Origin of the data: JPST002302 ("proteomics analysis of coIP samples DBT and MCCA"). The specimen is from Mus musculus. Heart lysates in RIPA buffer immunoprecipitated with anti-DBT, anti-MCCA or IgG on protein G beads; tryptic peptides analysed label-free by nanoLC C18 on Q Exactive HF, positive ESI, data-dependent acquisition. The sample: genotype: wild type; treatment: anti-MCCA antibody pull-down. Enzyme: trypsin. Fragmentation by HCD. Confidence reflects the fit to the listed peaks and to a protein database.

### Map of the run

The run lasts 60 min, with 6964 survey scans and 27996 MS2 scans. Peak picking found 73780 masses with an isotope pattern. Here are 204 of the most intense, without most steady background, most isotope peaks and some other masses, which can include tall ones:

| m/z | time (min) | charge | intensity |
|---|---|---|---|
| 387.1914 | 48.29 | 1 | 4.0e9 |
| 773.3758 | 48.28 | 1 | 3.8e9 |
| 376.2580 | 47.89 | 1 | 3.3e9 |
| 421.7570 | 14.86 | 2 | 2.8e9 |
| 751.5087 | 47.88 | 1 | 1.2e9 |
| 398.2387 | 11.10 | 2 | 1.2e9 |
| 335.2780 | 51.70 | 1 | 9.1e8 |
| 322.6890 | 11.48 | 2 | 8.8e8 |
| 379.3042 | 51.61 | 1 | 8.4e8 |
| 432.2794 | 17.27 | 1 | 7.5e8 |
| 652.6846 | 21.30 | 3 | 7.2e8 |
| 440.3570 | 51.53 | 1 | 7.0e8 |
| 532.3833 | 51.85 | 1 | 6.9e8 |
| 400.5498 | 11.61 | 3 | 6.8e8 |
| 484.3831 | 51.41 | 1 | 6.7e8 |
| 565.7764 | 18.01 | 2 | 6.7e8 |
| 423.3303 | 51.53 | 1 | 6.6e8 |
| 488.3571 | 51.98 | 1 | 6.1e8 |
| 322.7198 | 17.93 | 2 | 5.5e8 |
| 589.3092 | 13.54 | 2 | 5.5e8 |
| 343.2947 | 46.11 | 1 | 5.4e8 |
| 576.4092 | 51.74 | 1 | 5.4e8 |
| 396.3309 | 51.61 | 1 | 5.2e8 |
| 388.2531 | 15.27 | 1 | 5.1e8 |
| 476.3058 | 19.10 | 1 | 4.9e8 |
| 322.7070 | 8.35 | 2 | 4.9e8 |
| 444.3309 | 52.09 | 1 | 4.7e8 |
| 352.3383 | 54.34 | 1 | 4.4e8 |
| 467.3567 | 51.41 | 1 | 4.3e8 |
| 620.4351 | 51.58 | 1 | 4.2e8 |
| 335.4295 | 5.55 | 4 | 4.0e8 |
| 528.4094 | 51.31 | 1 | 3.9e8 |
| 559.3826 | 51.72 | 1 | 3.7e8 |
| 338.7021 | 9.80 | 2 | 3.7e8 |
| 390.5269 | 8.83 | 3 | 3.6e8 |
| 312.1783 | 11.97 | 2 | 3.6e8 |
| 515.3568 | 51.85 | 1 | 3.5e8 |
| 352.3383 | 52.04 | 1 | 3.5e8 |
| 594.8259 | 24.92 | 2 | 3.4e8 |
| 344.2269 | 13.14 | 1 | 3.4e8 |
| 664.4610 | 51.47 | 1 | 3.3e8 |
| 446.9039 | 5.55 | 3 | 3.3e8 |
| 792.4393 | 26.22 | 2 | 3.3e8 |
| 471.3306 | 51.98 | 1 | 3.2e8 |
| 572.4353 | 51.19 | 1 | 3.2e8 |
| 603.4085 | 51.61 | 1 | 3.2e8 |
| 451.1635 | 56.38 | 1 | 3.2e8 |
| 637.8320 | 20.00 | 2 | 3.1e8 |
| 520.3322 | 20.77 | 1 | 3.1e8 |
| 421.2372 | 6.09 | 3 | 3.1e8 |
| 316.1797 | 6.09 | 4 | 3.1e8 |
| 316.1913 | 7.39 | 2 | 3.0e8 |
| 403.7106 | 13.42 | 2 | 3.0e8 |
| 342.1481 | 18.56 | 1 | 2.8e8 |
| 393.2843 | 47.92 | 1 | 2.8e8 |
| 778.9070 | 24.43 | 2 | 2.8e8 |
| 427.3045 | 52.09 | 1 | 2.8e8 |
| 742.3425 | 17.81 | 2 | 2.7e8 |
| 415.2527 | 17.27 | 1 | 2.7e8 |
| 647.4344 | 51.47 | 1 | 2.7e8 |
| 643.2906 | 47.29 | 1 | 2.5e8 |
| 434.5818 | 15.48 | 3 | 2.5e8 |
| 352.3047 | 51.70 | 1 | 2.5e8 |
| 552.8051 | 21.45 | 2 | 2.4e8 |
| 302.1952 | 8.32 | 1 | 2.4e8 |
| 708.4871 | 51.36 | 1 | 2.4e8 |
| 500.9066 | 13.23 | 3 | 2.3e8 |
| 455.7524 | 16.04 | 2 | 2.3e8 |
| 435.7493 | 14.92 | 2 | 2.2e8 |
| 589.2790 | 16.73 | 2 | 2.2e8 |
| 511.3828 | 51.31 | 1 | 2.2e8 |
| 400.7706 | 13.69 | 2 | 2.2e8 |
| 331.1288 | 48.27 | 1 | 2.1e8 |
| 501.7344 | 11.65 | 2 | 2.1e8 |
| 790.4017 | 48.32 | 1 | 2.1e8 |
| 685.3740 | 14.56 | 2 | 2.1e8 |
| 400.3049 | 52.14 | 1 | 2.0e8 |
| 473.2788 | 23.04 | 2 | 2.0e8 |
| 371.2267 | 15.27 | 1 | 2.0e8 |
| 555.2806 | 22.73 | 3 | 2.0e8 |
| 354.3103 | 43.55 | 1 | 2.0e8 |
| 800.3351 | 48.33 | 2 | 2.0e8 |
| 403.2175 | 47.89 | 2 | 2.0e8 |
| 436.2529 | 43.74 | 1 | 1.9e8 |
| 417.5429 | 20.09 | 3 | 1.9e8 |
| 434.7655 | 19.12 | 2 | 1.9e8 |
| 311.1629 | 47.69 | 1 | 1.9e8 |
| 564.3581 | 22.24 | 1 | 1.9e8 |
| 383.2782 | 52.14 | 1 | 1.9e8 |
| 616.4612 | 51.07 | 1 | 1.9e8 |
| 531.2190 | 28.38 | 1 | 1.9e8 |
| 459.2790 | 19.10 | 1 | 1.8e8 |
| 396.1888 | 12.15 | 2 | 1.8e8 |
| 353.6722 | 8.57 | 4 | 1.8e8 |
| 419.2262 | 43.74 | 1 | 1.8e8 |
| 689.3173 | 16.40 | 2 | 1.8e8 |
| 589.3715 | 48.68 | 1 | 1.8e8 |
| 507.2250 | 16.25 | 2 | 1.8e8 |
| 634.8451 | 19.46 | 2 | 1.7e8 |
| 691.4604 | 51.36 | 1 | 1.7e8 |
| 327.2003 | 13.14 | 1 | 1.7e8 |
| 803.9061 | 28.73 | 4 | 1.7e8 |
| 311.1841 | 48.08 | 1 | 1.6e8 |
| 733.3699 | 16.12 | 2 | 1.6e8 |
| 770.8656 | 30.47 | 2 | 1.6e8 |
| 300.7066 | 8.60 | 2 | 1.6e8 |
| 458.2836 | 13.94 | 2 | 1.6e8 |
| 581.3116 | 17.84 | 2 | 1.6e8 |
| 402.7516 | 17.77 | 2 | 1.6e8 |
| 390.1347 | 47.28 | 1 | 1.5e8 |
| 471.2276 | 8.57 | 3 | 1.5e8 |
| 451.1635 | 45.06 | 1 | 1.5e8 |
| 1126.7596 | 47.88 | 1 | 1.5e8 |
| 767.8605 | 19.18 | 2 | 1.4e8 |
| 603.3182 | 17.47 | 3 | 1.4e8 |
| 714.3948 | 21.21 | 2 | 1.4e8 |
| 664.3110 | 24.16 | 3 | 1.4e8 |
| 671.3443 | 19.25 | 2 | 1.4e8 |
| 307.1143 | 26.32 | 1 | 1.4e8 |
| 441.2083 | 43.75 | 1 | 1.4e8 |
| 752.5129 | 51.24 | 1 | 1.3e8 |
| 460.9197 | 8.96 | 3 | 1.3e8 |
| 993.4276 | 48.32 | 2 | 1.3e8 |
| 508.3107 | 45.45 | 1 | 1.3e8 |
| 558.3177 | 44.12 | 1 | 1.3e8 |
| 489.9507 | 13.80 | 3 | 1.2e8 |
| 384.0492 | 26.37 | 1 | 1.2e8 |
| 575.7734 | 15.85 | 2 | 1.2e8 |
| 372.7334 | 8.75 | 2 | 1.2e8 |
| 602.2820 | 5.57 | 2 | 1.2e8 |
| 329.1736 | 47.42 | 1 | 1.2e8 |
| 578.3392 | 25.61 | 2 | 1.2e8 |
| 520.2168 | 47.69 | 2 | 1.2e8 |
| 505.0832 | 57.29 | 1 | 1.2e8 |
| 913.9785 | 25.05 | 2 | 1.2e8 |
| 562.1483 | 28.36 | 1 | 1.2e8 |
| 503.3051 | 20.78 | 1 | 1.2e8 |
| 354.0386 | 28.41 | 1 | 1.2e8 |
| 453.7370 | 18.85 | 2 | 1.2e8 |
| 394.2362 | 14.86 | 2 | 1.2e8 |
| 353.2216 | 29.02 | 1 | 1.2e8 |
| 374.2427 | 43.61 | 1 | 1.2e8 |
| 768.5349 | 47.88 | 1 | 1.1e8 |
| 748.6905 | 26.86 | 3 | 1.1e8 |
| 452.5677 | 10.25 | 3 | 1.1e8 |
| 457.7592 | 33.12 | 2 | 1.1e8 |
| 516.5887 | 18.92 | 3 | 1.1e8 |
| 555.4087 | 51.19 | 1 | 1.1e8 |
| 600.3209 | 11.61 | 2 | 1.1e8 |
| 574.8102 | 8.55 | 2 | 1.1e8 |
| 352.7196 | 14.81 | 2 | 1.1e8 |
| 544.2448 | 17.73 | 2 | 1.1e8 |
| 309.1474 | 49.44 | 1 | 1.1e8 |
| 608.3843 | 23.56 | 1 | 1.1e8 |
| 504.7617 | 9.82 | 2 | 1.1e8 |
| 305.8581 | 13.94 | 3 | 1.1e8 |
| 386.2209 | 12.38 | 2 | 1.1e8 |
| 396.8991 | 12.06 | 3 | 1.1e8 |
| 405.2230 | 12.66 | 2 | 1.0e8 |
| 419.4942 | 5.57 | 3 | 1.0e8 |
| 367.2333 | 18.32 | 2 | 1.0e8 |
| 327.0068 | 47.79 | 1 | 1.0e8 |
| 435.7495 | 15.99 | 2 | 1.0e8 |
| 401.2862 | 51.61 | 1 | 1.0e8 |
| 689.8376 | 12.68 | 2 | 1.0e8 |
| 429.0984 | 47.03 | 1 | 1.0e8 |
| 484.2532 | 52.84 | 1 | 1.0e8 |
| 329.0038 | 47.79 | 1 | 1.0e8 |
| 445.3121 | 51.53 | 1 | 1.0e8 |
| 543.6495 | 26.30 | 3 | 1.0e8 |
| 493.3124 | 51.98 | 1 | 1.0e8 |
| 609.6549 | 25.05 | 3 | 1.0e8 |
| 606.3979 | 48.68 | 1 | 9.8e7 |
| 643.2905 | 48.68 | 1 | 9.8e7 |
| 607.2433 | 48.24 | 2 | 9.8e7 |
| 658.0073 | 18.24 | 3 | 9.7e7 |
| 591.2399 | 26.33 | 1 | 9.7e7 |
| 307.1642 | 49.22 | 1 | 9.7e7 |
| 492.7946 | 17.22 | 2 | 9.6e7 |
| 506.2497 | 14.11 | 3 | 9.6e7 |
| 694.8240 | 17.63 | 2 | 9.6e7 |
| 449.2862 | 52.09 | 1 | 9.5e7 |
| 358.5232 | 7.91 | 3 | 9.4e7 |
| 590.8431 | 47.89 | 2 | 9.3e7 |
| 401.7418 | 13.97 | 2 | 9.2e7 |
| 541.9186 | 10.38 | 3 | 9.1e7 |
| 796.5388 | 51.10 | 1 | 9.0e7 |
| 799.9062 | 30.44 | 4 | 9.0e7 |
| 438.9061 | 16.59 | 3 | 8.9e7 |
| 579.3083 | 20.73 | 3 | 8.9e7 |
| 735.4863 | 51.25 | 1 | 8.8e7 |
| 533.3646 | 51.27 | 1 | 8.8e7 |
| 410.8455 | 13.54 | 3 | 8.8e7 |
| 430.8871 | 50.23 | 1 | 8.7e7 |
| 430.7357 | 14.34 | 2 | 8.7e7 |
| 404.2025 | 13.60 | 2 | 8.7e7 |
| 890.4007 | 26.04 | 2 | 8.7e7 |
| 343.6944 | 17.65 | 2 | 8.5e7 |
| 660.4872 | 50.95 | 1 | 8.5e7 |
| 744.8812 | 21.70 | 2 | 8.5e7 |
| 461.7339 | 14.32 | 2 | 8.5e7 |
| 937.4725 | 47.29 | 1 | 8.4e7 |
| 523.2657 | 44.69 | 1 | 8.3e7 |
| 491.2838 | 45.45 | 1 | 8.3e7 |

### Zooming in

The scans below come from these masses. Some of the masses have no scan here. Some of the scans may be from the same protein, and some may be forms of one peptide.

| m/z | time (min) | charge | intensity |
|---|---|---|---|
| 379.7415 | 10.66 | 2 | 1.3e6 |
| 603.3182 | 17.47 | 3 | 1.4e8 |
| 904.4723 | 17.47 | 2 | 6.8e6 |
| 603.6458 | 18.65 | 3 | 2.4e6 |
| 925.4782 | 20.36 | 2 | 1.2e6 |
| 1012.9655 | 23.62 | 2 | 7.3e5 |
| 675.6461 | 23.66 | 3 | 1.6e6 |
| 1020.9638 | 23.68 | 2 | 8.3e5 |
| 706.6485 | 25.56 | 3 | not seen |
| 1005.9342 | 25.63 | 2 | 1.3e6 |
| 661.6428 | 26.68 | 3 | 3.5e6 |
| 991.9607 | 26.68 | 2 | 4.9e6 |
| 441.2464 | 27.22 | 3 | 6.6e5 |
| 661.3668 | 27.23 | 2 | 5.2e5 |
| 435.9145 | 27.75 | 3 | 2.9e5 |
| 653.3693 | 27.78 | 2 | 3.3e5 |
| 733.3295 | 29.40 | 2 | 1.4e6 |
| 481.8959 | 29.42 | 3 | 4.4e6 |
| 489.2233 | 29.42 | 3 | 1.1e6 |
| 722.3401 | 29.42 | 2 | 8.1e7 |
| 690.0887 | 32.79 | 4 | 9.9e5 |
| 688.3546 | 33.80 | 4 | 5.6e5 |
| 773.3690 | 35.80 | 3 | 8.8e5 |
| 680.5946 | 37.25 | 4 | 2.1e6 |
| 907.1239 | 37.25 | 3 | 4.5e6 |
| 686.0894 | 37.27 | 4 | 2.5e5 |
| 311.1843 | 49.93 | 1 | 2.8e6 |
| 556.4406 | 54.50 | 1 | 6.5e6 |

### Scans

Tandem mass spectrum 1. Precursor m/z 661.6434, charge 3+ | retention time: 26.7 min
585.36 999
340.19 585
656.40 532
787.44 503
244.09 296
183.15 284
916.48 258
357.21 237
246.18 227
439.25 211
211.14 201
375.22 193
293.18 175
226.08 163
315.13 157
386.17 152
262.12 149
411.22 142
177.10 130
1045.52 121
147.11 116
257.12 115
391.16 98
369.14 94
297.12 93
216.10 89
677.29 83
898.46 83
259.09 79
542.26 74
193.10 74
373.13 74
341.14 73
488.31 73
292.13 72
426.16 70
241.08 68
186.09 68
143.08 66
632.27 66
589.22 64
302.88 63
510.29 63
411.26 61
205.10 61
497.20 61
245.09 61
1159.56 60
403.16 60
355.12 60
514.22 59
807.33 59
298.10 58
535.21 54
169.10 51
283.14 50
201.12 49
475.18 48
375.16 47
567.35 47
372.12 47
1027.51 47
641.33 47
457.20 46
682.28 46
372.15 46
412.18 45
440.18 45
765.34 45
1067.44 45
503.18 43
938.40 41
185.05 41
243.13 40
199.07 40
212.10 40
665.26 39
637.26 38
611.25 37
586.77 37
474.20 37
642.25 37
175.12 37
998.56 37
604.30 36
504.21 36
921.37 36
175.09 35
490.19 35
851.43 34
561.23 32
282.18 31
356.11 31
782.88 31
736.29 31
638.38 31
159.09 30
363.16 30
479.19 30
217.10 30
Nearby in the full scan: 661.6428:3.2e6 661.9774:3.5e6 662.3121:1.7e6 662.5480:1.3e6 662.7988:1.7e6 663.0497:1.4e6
Marked peaks:
147.11	y1
246.18	y2
375.22	y3
488.31	y4
585.36	y5
293.18	y5²⁺
656.40	y6
787.44	y7
916.48	y8
1045.52	y9
1159.56	y10
143.08	b2
257.12	b3
386.17	b4
457.20	b5
514.22	b6
677.29	b7
938.40	b9
1067.44	b10
357.21	y3-H2O
567.35	y5-H2O
638.38	y6-H2O
898.46	y8-H2O
1027.51	y9-H2O
369.14	b4-NH3
440.18	b5-NH3
497.20	b6-NH3
807.33	b8-NH3
921.37	b9-NH3
169.10	int AP
183.15	int PI-CO
186.09	int AN
211.14	int PI
216.10	int NE-CO
226.08	int NE-H2O
241.08	int EE-H2O
243.13	int IE
244.09	int NE
259.09	int EE
262.12	int FN
282.18	int API
292.13	int AGY
297.12	int ANE-H2O
315.13	int ANE
340.19	int PIE
355.12	int NEE-H2O
372.15	int NEAG
373.13	int NEE
391.16	int FNE
411.22	int APIE
439.25	int PIEV
Likeliest peptide: AANEAGYFNEEMAPIEVK
Confidence in the match: secure
Other possibilities: none close
Protein: 3-ketoacyl-CoA thiolase, mitochondrial (Acaa2, Q8BWT1)

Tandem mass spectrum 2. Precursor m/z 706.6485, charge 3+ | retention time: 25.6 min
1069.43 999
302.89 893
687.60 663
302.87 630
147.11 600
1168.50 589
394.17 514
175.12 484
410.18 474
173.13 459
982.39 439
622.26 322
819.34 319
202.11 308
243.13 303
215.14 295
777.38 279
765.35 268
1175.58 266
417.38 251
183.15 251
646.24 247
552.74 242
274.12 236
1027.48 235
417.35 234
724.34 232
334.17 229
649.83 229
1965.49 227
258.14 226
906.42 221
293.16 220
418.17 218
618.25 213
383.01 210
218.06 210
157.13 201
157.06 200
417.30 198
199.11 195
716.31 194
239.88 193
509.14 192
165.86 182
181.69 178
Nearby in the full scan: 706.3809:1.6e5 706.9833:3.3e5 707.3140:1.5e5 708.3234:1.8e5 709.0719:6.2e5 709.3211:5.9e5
Marked peaks:
147.11	y1
394.17	y3
765.35	y6
982.39	y8
1069.43	y9
1168.50	y10
274.12	b2
418.17	b4
622.26	b6
819.34	b8-H2O
Likeliest peptide: LC(+57.02)GSGFQSIVSGC(+57.02)Q(+0.98)EIC(+57.02)SK
Confidence in the match: probable
Other possibilities: none close
Protein: 3-ketoacyl-CoA thiolase, mitochondrial (Acaa2, Q8BWT1)

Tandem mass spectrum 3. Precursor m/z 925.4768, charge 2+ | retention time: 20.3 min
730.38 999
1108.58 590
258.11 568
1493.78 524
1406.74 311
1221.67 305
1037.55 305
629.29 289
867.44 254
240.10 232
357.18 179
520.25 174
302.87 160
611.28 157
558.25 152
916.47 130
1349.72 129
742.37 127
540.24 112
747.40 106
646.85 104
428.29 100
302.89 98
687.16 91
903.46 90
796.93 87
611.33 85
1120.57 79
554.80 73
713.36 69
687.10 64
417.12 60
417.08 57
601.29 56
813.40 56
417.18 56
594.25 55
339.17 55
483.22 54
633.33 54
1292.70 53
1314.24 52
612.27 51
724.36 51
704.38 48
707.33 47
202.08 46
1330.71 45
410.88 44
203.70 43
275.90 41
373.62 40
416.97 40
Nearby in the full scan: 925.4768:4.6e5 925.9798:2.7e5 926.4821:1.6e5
Marked peaks:
520.25	y6
633.33	y7
730.38	y8
867.44	y9
1037.55	y11
1108.58	y12
554.80	y12²⁺
1221.67	y13
611.33	y13²⁺
1292.70	y14
646.85	y14²⁺
1349.72	y15
1406.74	y16
1493.78	y17
747.40	y17²⁺
796.93	y18²⁺
258.11	b2
357.18	b3
558.25	b6
629.29	b7
742.37	b8
813.40	b9
1120.57	b12
1330.71	b14
713.36	y8-NH3
240.10	b2-H2O
339.17	b3-H2O
483.22	b5-H2O
540.24	b6-H2O
611.28	b7-H2O
612.27	b7-NH3
724.36	b8-H2O
601.29	a7
916.47	prec-H2O²⁺
202.08	int SGG
Likeliest peptide: (+42.01)-TNVSGGAIALGHPLGGSGSR
Confidence in the match: uncertain
Other possibilities: none close
Protein: 3-ketoacyl-CoA thiolase, mitochondrial (Acaa2, Q8BWT1), if the peptide is right

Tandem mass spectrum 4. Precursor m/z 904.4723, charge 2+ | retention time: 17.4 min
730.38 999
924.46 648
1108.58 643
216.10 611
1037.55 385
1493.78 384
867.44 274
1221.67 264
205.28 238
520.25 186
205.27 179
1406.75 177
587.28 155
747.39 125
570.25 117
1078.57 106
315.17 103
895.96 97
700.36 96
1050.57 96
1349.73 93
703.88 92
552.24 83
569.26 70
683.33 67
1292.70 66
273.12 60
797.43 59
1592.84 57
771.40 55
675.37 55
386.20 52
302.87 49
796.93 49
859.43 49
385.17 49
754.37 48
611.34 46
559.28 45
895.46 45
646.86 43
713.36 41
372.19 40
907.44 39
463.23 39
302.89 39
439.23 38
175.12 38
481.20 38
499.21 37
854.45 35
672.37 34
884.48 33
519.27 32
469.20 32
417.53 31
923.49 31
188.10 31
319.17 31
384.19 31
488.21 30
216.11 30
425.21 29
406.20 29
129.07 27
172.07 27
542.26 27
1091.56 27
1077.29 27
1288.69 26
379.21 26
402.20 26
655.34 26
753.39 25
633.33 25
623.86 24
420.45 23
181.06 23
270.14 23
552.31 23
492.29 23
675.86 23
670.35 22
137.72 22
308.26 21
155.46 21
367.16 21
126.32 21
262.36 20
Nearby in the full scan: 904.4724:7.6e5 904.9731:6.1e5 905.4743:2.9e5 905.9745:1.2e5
Marked peaks:
175.12	y1
319.17	y3
406.20	y4
463.23	y5
520.25	y6
633.33	y7
730.38	y8
867.44	y9
924.46	y10
1037.55	y11
519.27	y11²⁺
1108.58	y12
1221.67	y13
611.34	y13²⁺
1292.70	y14
646.86	y14²⁺
1349.73	y15
675.37	y15²⁺
1406.75	y16
703.88	y16²⁺
1493.78	y17
747.39	y17²⁺
1592.84	y18
796.93	y18²⁺
216.10	b2
315.17	b3
402.20	b4
587.28	b7
700.36	b8
771.40	b9
884.48	b10
1078.57	b12
1288.69	b14
713.36	y8-NH3
907.44	y10-NH3
1091.56	y12-NH3
384.19	b4-H2O
385.17	b4-NH3
499.21	b6-NH3
569.26	b7-H2O
570.25	b7-NH3
683.33	b8-NH3
753.39	b9-H2O
754.37	b9-NH3
923.49	b11-H2O
188.10	a2
559.28	a7
672.37	a8
1050.57	a12
895.46	prec-H2O²⁺
895.96	prec-NH3²⁺
129.07	int GA
273.12	int SGGA
379.21	int ALGH
797.43	y18²⁺ iso1
Likeliest peptide: TNVSGGAIALGHPLGGSGSR
Confidence in the match: secure
Other possibilities: none close
Protein: 3-ketoacyl-CoA thiolase, mitochondrial (Acaa2, Q8BWT1)

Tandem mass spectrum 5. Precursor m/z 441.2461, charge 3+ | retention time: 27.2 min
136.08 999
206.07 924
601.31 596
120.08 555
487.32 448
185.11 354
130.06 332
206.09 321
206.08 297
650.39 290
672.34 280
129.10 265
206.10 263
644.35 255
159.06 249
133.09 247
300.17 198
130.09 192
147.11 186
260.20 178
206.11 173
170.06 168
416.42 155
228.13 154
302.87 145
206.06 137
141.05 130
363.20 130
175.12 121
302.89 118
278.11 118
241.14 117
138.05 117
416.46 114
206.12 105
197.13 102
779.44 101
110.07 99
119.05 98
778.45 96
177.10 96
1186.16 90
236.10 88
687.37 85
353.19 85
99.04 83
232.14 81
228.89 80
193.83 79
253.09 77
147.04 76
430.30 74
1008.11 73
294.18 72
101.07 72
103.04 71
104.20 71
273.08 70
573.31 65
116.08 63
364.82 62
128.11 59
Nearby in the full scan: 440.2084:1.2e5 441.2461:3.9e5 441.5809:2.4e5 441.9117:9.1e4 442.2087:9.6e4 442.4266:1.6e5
Marked peaks:
147.11	y1
260.20	y2
430.30	y4
487.32	y5
650.39	y6
778.45	y8
300.17	b2
601.31	b5
672.34	b6
129.10	y1-H2O
130.09	y1-NH3
573.31	a5
644.35	a6
228.13	int GGL
278.11	int YGG
120.08	Imm-F
136.08	Imm-Y
Likeliest peptide: (+42.01)-RTPFGAYGGLLK
Confidence in the match: probable
Other possibilities: none close
Protein: 3-ketoacyl-CoA thiolase, mitochondrial (Acaa2, Q8BWT1)

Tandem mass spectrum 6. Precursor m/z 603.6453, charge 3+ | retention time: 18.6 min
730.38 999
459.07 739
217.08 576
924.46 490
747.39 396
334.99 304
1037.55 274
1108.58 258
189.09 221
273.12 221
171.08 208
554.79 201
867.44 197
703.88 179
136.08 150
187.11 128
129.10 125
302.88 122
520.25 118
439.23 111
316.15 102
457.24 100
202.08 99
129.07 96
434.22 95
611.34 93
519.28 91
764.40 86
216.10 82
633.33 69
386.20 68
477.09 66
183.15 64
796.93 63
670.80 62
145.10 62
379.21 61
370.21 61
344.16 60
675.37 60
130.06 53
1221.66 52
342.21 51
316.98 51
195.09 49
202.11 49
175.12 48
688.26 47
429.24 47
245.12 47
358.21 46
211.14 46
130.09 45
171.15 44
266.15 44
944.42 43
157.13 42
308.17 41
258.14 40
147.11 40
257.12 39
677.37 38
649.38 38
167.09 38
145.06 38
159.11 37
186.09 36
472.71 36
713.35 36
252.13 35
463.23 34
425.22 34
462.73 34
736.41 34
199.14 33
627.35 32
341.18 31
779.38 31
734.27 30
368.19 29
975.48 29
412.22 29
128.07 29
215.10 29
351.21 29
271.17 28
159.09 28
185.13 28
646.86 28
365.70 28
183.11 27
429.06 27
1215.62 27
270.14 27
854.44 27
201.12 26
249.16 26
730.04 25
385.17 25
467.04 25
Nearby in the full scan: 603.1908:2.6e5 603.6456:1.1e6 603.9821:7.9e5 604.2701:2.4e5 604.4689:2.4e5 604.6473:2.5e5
Against scan 4, the neutral mass is about 0.98 Da heavier. Shared peaks include that scan's y12, y13, y13²⁺, y14²⁺, y15²⁺, y16²⁺, y17²⁺ and y18²⁺. Moved by the same mass: that scan's b2 to 217.08, b3 to 316.15.
Marked peaks:
175.12	y1
520.25	y6
633.33	y7
730.38	y8
365.70	y8²⁺
867.44	y9
434.22	y9²⁺
924.46	y10
462.73	y10²⁺
1037.55	y11
519.28	y11²⁺
1108.58	y12
554.79	y12²⁺
1221.66	y13
611.34	y13²⁺
646.86	y14²⁺
675.37	y15²⁺
703.88	y16²⁺
747.39	y17²⁺
796.93	y18²⁺
854.44	y19²⁺
217.08	b2
316.15	b3
245.12	y2-NH3
713.35	y8-NH3
425.22	y9-H2O²⁺
385.17	b4-H2O
189.09	a2
129.07	int GA
145.06	int SG
157.13	int AI-CO
159.11	int VS-CO
167.09	int GH-CO
183.15	int PL-CO
185.13	int AI
186.09	int GGA
187.11	int VS
195.09	int GH
202.08	int SGG
211.14	int PL
215.10	int N(+0.98)V
273.12	int SGGA
308.17	int LGH
379.21	int ALGH
412.22	int PLGGS
Likeliest peptide: TN(+0.98)VSGGAIALGHPLGGSGSR
Confidence in the match: secure
Other possibilities: none close
Protein: 3-ketoacyl-CoA thiolase, mitochondrial (Acaa2, Q8BWT1)

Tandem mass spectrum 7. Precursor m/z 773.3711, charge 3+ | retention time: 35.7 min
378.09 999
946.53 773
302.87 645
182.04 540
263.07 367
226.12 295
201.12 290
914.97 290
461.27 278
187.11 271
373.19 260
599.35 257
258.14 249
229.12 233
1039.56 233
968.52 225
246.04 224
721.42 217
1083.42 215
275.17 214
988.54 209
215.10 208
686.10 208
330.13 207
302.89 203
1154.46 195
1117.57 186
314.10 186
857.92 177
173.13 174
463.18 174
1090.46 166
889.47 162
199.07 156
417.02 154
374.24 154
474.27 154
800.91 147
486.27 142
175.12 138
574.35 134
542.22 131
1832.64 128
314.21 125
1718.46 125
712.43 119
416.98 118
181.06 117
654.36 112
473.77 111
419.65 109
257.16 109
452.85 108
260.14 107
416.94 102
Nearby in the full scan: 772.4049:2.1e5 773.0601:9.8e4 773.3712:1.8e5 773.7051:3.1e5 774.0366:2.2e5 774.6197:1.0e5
Marked peaks:
275.17	y2
374.24	y3
461.27	y4
574.35	y5
721.42	y6
946.53	y8
473.77	y8²⁺
857.92	y15²⁺
263.07	b2
378.09	b3
1083.42	b9
1154.46	b10
257.16	y2-H2O
258.14	y2-NH3
199.07	b2-CH4SO
314.10	b3-CH4SO
1090.46	b10-CH4SO
373.19	int PQF
486.27	int PQFL
Likeliest peptide: DM(+15.99)DLIDVNEAFAPQFLSVQK, carrying a sodium ion in place of a proton (+21.982 Da) at an undetermined site
Confidence in the match: probable
Other possibilities: none close
Protein: 3-ketoacyl-CoA thiolase, mitochondrial (Acaa2, Q8BWT1)

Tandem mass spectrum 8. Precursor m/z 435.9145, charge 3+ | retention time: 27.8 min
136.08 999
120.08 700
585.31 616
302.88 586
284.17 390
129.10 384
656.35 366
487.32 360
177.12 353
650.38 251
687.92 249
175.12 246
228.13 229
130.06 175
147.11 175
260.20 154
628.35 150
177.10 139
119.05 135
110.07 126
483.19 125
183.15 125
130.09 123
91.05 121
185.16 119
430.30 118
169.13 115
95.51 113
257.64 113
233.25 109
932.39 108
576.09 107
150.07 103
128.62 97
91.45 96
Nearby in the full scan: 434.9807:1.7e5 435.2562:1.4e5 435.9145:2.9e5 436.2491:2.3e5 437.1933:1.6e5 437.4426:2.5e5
Relative to scan 5, this peptide measures about 15.99 Da lighter. Shared peaks include scan 5's y1, y2, y4, y5 and y6. Moved by the same mass: scan 5's b2 to 284.17, b5 to 585.31, b6 to 656.35.
Marked peaks:
147.11	y1
260.20	y2
430.30	y4
487.32	y5
650.38	y6
284.17	b2
585.31	b5
656.35	b6
129.10	y1-H2O
130.09	y1-NH3
628.35	a6
228.13	int GGL
120.08	Imm-F
136.08	Imm-Y
Likeliest peptide: (+26.02)-RTPFGAYGGLLK
Confidence in the match: probable
Other possibilities: none close
Protein: 3-ketoacyl-CoA thiolase, mitochondrial (Acaa2, Q8BWT1)

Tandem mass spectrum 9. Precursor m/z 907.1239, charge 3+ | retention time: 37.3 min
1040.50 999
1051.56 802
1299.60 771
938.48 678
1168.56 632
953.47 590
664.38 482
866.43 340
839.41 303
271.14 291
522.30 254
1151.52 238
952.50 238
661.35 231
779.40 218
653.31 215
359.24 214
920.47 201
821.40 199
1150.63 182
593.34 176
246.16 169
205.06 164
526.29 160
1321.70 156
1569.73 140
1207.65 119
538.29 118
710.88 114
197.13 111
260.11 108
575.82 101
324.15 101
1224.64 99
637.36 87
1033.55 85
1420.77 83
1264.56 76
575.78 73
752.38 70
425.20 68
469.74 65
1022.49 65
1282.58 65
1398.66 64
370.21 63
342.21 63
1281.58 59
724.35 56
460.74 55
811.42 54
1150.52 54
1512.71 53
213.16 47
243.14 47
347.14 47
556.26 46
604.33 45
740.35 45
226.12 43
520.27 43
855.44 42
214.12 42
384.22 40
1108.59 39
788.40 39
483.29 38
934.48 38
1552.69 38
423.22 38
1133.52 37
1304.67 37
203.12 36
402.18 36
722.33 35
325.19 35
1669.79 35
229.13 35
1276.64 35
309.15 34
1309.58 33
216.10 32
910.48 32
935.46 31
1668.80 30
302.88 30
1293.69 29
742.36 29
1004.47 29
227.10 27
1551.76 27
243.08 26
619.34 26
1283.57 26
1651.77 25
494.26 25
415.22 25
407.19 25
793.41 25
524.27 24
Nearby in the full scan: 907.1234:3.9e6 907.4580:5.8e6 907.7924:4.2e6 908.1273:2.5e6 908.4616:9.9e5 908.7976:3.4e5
Marked peaks:
246.16	y2
359.24	y3
522.30	y4
593.34	y5
664.38	y6
779.40	y7
866.43	y8
953.47	y9
1040.50	y10
1168.56	y11
1299.60	y12
1398.66	y13
1512.71	y14
1569.73	y15
1668.80	y16
197.13	b2
423.22	b4
524.27	b5
637.36	b6
752.38	b7
839.41	b8
938.48	b9
1051.56	b10
1150.63	b11
1207.65	b12
1321.70	b13
1420.77	b14
229.13	y2-NH3
342.21	y3-NH3
935.46	y9-H2O
1022.49	y10-H2O
575.78	y11-H2O²⁺
1281.58	y12-H2O
1552.69	y15-NH3
1651.77	y16-NH3
619.34	b6-H2O
821.40	b8-H2O
920.47	b9-H2O
1033.55	b10-H2O
1304.67	b13-NH3
811.42	a8
910.48	a9
213.16	int VI
214.12	int NV
216.10	int QS
227.10	int PE
260.11	int MQ
271.14	int VGN
324.15	int PPE
347.14	int MQS
370.21	int VGNV
384.22	int IVGN
402.18	int GNVM
415.22	int IDSV
425.20	int PPET
538.29	int PPETI
556.26	int PETID
653.31	int PPETID
1282.58	y12-H2O iso1
1669.79	y16 iso1
Likeliest peptide: VPPETIDSVIVGNVMQSSSDAAYLAR
Confidence in the match: probable
Other possibilities: PVPETIDSVIVGNVMQSSSDAAYLAR, outside chance
The peaks leave doubt about the order of one residue pair.
Protein: 3-ketoacyl-CoA thiolase, mitochondrial (Acaa2, Q8BWT1)

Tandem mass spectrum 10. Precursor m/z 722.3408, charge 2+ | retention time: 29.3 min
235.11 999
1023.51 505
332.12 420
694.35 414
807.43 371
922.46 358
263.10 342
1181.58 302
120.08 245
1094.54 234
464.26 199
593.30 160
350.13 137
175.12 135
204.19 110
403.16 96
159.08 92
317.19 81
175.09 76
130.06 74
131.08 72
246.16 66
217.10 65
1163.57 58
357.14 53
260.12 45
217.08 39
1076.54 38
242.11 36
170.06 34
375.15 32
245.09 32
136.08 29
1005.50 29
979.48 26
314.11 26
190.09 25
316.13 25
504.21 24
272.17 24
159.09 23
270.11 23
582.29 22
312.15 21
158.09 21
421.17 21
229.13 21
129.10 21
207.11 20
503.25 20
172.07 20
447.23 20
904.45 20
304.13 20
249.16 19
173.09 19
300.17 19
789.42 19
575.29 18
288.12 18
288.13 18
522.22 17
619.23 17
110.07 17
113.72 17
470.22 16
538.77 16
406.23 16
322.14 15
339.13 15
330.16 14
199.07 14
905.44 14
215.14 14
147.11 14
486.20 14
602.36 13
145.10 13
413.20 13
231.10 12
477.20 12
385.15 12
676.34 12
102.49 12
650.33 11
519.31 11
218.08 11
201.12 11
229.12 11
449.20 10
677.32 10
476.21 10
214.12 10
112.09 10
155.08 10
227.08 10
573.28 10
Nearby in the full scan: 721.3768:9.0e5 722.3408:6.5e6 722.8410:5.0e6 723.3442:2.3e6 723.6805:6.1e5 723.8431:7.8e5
Marked peaks:
175.12	y1
246.16	y2
317.19	y3
464.26	y4
593.30	y5
694.35	y6
807.43	y7
922.46	y8
1023.51	y9
1094.54	y10
1181.58	y11
263.10	b2
350.13	b3
421.17	b4
522.22	b5
158.09	y1-NH3
229.13	y2-NH3
300.17	y3-NH3
447.23	y4-NH3
575.29	y5-H2O
676.34	y6-H2O
677.32	y6-NH3
789.42	y7-H2O
904.45	y8-H2O
905.44	y8-NH3
1005.50	y9-H2O
503.25	y9-H2O²⁺
1076.54	y10-H2O
538.77	y10-H2O²⁺
1163.57	y11-H2O
582.29	y11-H2O²⁺
245.09	b2-H2O
332.12	b3-H2O
403.16	b4-H2O
504.21	b5-H2O
619.23	b6-H2O
235.11	a2
322.14	a3
131.08	int SA-CO
145.10	int AT-CO
155.08	int AT-H2O
159.08	int SA
173.09	int AT
199.07	int TD-H2O
201.12	int DL-CO
215.14	int LT
217.08	int TD
229.12	int DL
231.10	int TE
242.11	int SAT-H2O
260.12	int SAT
270.11	int ATD-H2O
288.12	int ATD
312.15	int TDL-H2O
330.16	int TDL
375.15	int SATD
449.20	int TEFA
112.09	Imm-R-NH3
120.08	Imm-F
Likeliest peptide: DFSATDLTEFAAR
Confidence in the match: secure
Other possibilities: none close
Protein: 3-ketoacyl-CoA thiolase, mitochondrial (Acaa2, Q8BWT1)

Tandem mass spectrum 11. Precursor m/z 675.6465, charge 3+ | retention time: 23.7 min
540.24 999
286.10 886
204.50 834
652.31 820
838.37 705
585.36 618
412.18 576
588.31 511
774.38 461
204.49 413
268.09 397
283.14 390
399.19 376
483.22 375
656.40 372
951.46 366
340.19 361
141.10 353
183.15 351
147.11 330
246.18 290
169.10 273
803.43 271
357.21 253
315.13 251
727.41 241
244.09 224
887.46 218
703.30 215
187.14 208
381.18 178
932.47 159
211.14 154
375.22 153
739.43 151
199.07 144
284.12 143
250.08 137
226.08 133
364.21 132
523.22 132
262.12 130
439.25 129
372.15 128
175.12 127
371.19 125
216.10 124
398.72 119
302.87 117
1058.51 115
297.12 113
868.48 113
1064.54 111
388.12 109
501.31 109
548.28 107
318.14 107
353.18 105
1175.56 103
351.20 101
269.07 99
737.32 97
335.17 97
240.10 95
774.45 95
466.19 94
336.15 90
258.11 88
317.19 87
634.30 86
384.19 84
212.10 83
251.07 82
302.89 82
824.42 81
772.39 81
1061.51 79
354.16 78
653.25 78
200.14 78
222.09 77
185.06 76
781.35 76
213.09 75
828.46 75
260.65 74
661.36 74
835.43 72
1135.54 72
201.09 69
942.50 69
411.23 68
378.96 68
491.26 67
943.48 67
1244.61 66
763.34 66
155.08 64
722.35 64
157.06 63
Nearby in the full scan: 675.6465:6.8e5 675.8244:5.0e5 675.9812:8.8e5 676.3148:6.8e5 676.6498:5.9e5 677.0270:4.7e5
Against scan 1, the neutral mass is about 42.01 Da heavier. The peaks in common include that scan's y1, y2, y3, y5 and y6.
Marked peaks:
147.11	y1
246.18	y2
375.22	y3
585.36	y5
656.40	y6
803.43	y7
932.47	y8
1061.51	y9
1175.56	y10
169.10	b2
283.14	b3
412.18	b4
483.22	b5
540.24	b6
703.30	b7
357.21	y3-H2O
739.43	y7-CH4SO
868.48	y8-CH4SO
763.34	y13-NH3²⁺
466.19	b5-NH3
523.22	b6-NH3
141.10	a2
384.19	a4
240.10	int EAG-H2O
258.11	int EAG
297.12	int ANE-H2O
315.13	int ANE
340.19	int PIE
372.15	int NEAG
411.23	int APIE
439.25	int PIEV
Likeliest peptide: (+26.02)-AANEAGYFNEEM(+15.99)APIEVK
Confidence in the match: probable
Other possibilities: none close
Protein: 3-ketoacyl-CoA thiolase, mitochondrial (Acaa2, Q8BWT1)

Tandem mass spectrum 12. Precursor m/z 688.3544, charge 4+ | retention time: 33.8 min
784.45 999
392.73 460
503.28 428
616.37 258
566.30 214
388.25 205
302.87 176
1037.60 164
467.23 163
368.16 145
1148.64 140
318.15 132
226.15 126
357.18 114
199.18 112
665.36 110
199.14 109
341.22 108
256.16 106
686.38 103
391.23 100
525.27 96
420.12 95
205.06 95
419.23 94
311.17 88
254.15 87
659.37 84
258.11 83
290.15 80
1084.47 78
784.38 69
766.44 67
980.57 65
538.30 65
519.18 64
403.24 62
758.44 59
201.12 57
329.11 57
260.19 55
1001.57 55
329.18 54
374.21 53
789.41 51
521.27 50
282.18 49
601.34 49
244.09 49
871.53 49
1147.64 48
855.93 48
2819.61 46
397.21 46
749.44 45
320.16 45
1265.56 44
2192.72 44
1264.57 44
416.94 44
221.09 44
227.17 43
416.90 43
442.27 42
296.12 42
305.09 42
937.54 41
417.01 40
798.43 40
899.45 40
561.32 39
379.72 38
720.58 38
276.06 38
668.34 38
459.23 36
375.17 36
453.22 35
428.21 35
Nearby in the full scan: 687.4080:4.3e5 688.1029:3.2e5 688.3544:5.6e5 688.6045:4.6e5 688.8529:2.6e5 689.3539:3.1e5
Marked peaks:
260.19	y2
388.25	y4
503.28	y5
616.37	y6
784.45	y8
392.73	y8²⁺
442.27	y9²⁺
980.57	y10
1037.60	y11
199.14	b2
256.16	b3
419.23	b4
566.30	b5
665.36	b6
1084.47	b10
1264.57	b12-H2O
391.23	a4
538.30	a5
205.06	int M(+15.99)G
221.09	int GY
244.09	int N(+0.98)GA
254.15	int GPV
276.06	int C(+57.02)D
282.18	int PAI
305.09	int SGC(+57.02)
318.15	int IM(+15.99)G
320.16	int VGY
357.18	int AIN(+0.98)G
368.16	int GYF
375.17	int M(+15.99)GIG
397.21	int PAIN(+0.98)
420.12	int SGC(+57.02)D
459.23	int PTIM(+15.99)
467.23	int VGYF
525.27	int PAIN(+0.98)GA
1265.56	b12-H2O iso1
Likeliest peptide: VVGYFVSGC(+57.02)DPTIM(+15.99)GIGPVPAIN(+0.98)GALK isolated at M+1
Confidence in the match: probable
Other possibilities: none close
Protein: 3-ketoacyl-CoA thiolase, mitochondrial (Acaa2, Q8BWT1)

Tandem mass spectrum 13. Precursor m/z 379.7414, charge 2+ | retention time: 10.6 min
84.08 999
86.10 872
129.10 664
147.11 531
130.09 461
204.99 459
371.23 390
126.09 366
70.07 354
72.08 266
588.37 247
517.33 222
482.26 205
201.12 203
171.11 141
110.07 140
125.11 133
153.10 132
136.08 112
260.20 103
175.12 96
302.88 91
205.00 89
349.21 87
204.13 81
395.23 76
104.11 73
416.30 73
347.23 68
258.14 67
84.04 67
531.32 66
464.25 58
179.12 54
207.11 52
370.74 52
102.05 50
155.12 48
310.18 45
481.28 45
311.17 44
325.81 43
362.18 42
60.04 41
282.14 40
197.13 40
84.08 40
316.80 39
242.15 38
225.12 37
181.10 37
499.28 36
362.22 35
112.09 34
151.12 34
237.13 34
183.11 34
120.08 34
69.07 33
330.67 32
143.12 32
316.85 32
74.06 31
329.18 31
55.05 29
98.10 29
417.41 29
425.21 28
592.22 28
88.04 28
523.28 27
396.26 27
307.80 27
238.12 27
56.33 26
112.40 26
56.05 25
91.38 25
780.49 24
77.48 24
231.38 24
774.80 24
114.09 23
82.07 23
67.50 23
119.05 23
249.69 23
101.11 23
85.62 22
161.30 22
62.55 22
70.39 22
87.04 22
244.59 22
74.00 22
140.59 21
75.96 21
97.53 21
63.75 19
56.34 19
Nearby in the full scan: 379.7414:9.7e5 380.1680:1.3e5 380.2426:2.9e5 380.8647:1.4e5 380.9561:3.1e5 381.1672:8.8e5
Marked peaks:
147.11	y1
260.20	y2
347.23	y3
517.33	y5
588.37	y6
171.11	b1
242.15	b2
499.28	b5
129.10	y1-H2O
130.09	y1-NH3
225.12	b2-NH3
282.14	b3-NH3
395.23	b4-NH3
481.28	b5-H2O
482.26	b5-NH3
143.12	a1
370.74	prec-H2O²⁺
371.23	prec-NH3²⁺
258.14	int GLS
329.18	int AGLS
60.04	Imm-S
84.08	Imm-K-NH3
86.10	Imm-L/I
101.11	Imm-K
Likeliest peptide: (+42.01)-KAGLSLK
Confidence in the match: probable
Other possibilities: none close
Protein: 3-ketoacyl-CoA thiolase, mitochondrial (Acaa2, Q8BWT1)

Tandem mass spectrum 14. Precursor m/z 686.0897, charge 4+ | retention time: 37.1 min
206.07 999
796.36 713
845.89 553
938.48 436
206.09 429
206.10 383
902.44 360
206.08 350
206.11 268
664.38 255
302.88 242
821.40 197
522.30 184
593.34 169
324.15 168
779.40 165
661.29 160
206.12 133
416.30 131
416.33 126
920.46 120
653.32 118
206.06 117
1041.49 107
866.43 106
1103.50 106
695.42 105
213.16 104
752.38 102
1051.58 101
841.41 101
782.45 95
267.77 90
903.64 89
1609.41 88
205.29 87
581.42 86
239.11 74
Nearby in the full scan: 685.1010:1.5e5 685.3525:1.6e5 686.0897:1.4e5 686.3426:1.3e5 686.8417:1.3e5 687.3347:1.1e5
Marked peaks: none
Likeliest peptide: not identified

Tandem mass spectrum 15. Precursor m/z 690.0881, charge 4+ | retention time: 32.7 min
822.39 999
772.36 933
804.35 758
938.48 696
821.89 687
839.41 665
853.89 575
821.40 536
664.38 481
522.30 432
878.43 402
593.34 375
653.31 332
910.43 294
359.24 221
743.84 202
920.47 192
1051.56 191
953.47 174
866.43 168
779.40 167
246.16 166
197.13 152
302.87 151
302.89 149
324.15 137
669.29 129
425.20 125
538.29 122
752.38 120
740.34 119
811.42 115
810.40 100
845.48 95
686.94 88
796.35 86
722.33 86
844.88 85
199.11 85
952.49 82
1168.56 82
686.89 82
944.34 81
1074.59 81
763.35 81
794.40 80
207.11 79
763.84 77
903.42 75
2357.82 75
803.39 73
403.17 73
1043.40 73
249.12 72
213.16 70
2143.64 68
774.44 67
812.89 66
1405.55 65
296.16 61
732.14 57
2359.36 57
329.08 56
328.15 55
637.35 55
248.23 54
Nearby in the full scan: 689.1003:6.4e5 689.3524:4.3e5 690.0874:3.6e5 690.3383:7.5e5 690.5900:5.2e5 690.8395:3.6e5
Marked peaks: none
Likeliest peptide: no reliable match

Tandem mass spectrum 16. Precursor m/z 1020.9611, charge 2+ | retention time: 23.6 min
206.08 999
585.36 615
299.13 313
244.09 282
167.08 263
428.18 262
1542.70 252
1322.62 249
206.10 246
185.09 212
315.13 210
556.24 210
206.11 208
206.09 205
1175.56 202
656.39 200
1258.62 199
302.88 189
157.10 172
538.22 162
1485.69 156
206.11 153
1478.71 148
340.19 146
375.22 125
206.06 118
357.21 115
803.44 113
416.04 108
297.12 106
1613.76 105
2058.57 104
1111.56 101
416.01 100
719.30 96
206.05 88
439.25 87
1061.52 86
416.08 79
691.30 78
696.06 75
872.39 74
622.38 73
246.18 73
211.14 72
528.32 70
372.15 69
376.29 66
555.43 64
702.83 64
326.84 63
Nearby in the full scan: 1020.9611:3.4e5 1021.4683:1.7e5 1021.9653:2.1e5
Against scan 11, this peptide measures about 15.99 Da heavier. The peaks in common include scan 11's y2, y3, y5, y6, y7, y9 and y10. Shifted by that mass: scan 11's b2 to 185.09, b3 to 299.13, b4 to 428.18, b6 to 556.24, b7 to 719.30.
Marked peaks:
246.18	y2
375.22	y3
585.36	y5
656.39	y6
803.44	y7
1061.52	y9
1175.56	y10
1322.62	y11
1485.69	y12
1542.70	y13
1613.76	y14
185.09	b2
299.13	b3
428.18	b4
556.24	b6
719.30	b7
357.21	y3-H2O
1111.56	y10-CH4SO
1258.62	y11-CH4SO
1478.71	y13-CH4SO
167.08	b2-H2O
538.22	b6-H2O
157.10	a2
691.30	a7
211.14	int PI
244.09	int NE
297.12	int ANE-H2O
315.13	int ANE
340.19	int PIE
439.25	int PIEV
Likeliest peptide: (+42.01)-AANEAGYFNEEM(+15.99)APIEVK
Confidence in the match: favoured
Other possibilities: none close
Protein: 3-ketoacyl-CoA thiolase, mitochondrial (Acaa2, Q8BWT1), if the peptide is right

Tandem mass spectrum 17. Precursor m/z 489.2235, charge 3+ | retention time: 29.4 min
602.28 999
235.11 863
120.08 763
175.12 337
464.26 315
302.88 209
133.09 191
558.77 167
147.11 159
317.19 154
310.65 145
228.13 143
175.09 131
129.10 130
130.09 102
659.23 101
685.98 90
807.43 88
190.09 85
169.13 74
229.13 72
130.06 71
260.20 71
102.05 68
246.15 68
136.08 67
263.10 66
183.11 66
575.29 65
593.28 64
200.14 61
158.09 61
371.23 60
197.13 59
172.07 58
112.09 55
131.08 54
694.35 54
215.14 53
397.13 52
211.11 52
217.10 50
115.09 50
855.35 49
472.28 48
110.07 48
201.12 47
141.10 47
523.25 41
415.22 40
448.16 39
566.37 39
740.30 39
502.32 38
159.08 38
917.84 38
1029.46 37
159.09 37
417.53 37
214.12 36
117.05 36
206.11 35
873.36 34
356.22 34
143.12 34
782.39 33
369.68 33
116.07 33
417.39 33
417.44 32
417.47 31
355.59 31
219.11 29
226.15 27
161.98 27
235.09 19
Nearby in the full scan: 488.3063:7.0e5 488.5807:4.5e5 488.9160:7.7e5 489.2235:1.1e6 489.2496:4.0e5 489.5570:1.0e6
Against scan 10, the neutral mass is about 21.98 Da heavier. The peaks in common include scan 10's b2, y1, y2, y3, y4, y6 and y7.
Marked peaks:
175.12	y1
246.15	y2
317.19	y3
464.26	y4
694.35	y6
807.43	y7
523.25	y9²⁺
558.77	y10²⁺
602.28	y11²⁺
263.10	b2
659.23	b6
873.36	b8
158.09	y1-NH3
229.13	y2-NH3
575.29	y5-H2O
593.28	y11-H2O²⁺
855.35	b8-H2O
235.11	a2
131.08	int SA-CO
159.08	int SA
197.13	int LT-H2O
215.14	int LT
219.11	int FA
397.13	int SATD(+21.98)
102.05	Imm-E
112.09	Imm-R-NH3
120.08	Imm-F
Likeliest peptide: DFSATDLTEFAAR and a sodium ion in place of a proton (+21.982 Da), position not fixed by the fragments
Confidence in the match: probable
Other possibilities: none close
Protein: 3-ketoacyl-CoA thiolase, mitochondrial (Acaa2, Q8BWT1)

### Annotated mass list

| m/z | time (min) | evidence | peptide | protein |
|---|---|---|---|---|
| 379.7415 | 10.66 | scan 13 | (+42.01)-KAGLSLK | Acaa2 |
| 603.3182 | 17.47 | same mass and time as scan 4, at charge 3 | TNVSGGAIALGHPLGGSGSR | Acaa2 |
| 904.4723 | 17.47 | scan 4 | TNVSGGAIALGHPLGGSGSR | Acaa2 |
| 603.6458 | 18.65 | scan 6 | TN(+0.98)VSGGAIALGHPLGGSGSR | Acaa2 |
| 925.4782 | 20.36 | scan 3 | (+42.01)-TNVSGGAIALGHPLGGSGSR (uncertain) | Acaa2, if the peptide is right |
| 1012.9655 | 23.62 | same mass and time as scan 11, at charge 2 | (+26.02)-AANEAGYFNEEM(+15.99)APIEVK | Acaa2 |
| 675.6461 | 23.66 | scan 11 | (+26.02)-AANEAGYFNEEM(+15.99)APIEVK | Acaa2 |
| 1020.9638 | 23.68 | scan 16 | (+42.01)-AANEAGYFNEEM(+15.99)APIEVK (uncertain) | Acaa2, if the peptide is right |
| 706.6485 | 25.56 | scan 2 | LC(+57.02)GSGFQSIVSGC(+57.02)Q(+0.98)EIC(+57.02)SK | Acaa2 |
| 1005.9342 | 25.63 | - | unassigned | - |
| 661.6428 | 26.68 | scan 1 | AANEAGYFNEEMAPIEVK | Acaa2 |
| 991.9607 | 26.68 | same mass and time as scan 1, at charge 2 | AANEAGYFNEEMAPIEVK | Acaa2 |
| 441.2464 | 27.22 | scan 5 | (+42.01)-RTPFGAYGGLLK | Acaa2 |
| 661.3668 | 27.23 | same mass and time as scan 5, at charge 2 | (+42.01)-RTPFGAYGGLLK | Acaa2 |
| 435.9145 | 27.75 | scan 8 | (+26.02)-RTPFGAYGGLLK | Acaa2 |
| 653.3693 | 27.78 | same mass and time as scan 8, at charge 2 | (+26.02)-RTPFGAYGGLLK | Acaa2 |
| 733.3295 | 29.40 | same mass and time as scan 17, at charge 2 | DFSATDLTEFAAR with a sodium ion in place of a proton (+21.982 Da) (unlocalised) | Acaa2 |
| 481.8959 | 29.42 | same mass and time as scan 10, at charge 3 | DFSATDLTEFAAR | Acaa2 |
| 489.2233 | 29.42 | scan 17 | DFSATDLTEFAAR, carrying a sodium ion in place of a proton (+21.982 Da) at an undetermined site | Acaa2 |
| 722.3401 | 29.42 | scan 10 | DFSATDLTEFAAR | Acaa2 |
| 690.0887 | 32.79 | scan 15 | unassigned | - |
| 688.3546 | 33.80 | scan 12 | VVGYFVSGC(+57.02)DPTIM(+15.99)GIGPVPAIN(+0.98)GALK isolated at M+1 | Acaa2 |
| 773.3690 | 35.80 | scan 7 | DM(+15.99)DLIDVNEAFAPQFLSVQK with a sodium ion in place of a proton (+21.982 Da) (unlocalised) | Acaa2 |
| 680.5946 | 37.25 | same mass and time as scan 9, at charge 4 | VPPETIDSVIVGNVMQSSSDAAYLAR | Acaa2 |
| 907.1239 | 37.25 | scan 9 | VPPETIDSVIVGNVMQSSSDAAYLAR | Acaa2 |
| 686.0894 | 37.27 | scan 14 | unassigned | - |
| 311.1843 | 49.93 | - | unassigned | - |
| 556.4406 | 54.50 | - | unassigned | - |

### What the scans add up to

- Scans 1, 2, 4, 5, 6, 7, 8, 9, 10, 11, 12, 13 and 17: 9 peptides of 3-ketoacyl-CoA thiolase, mitochondrial (Acaa2, Q8BWT1). These scans cover residues 14-38, 46-71, 91-109, 192-209, 279-332 and 341-360 of its 397 residues. Scans 3 and 16 may belong here too.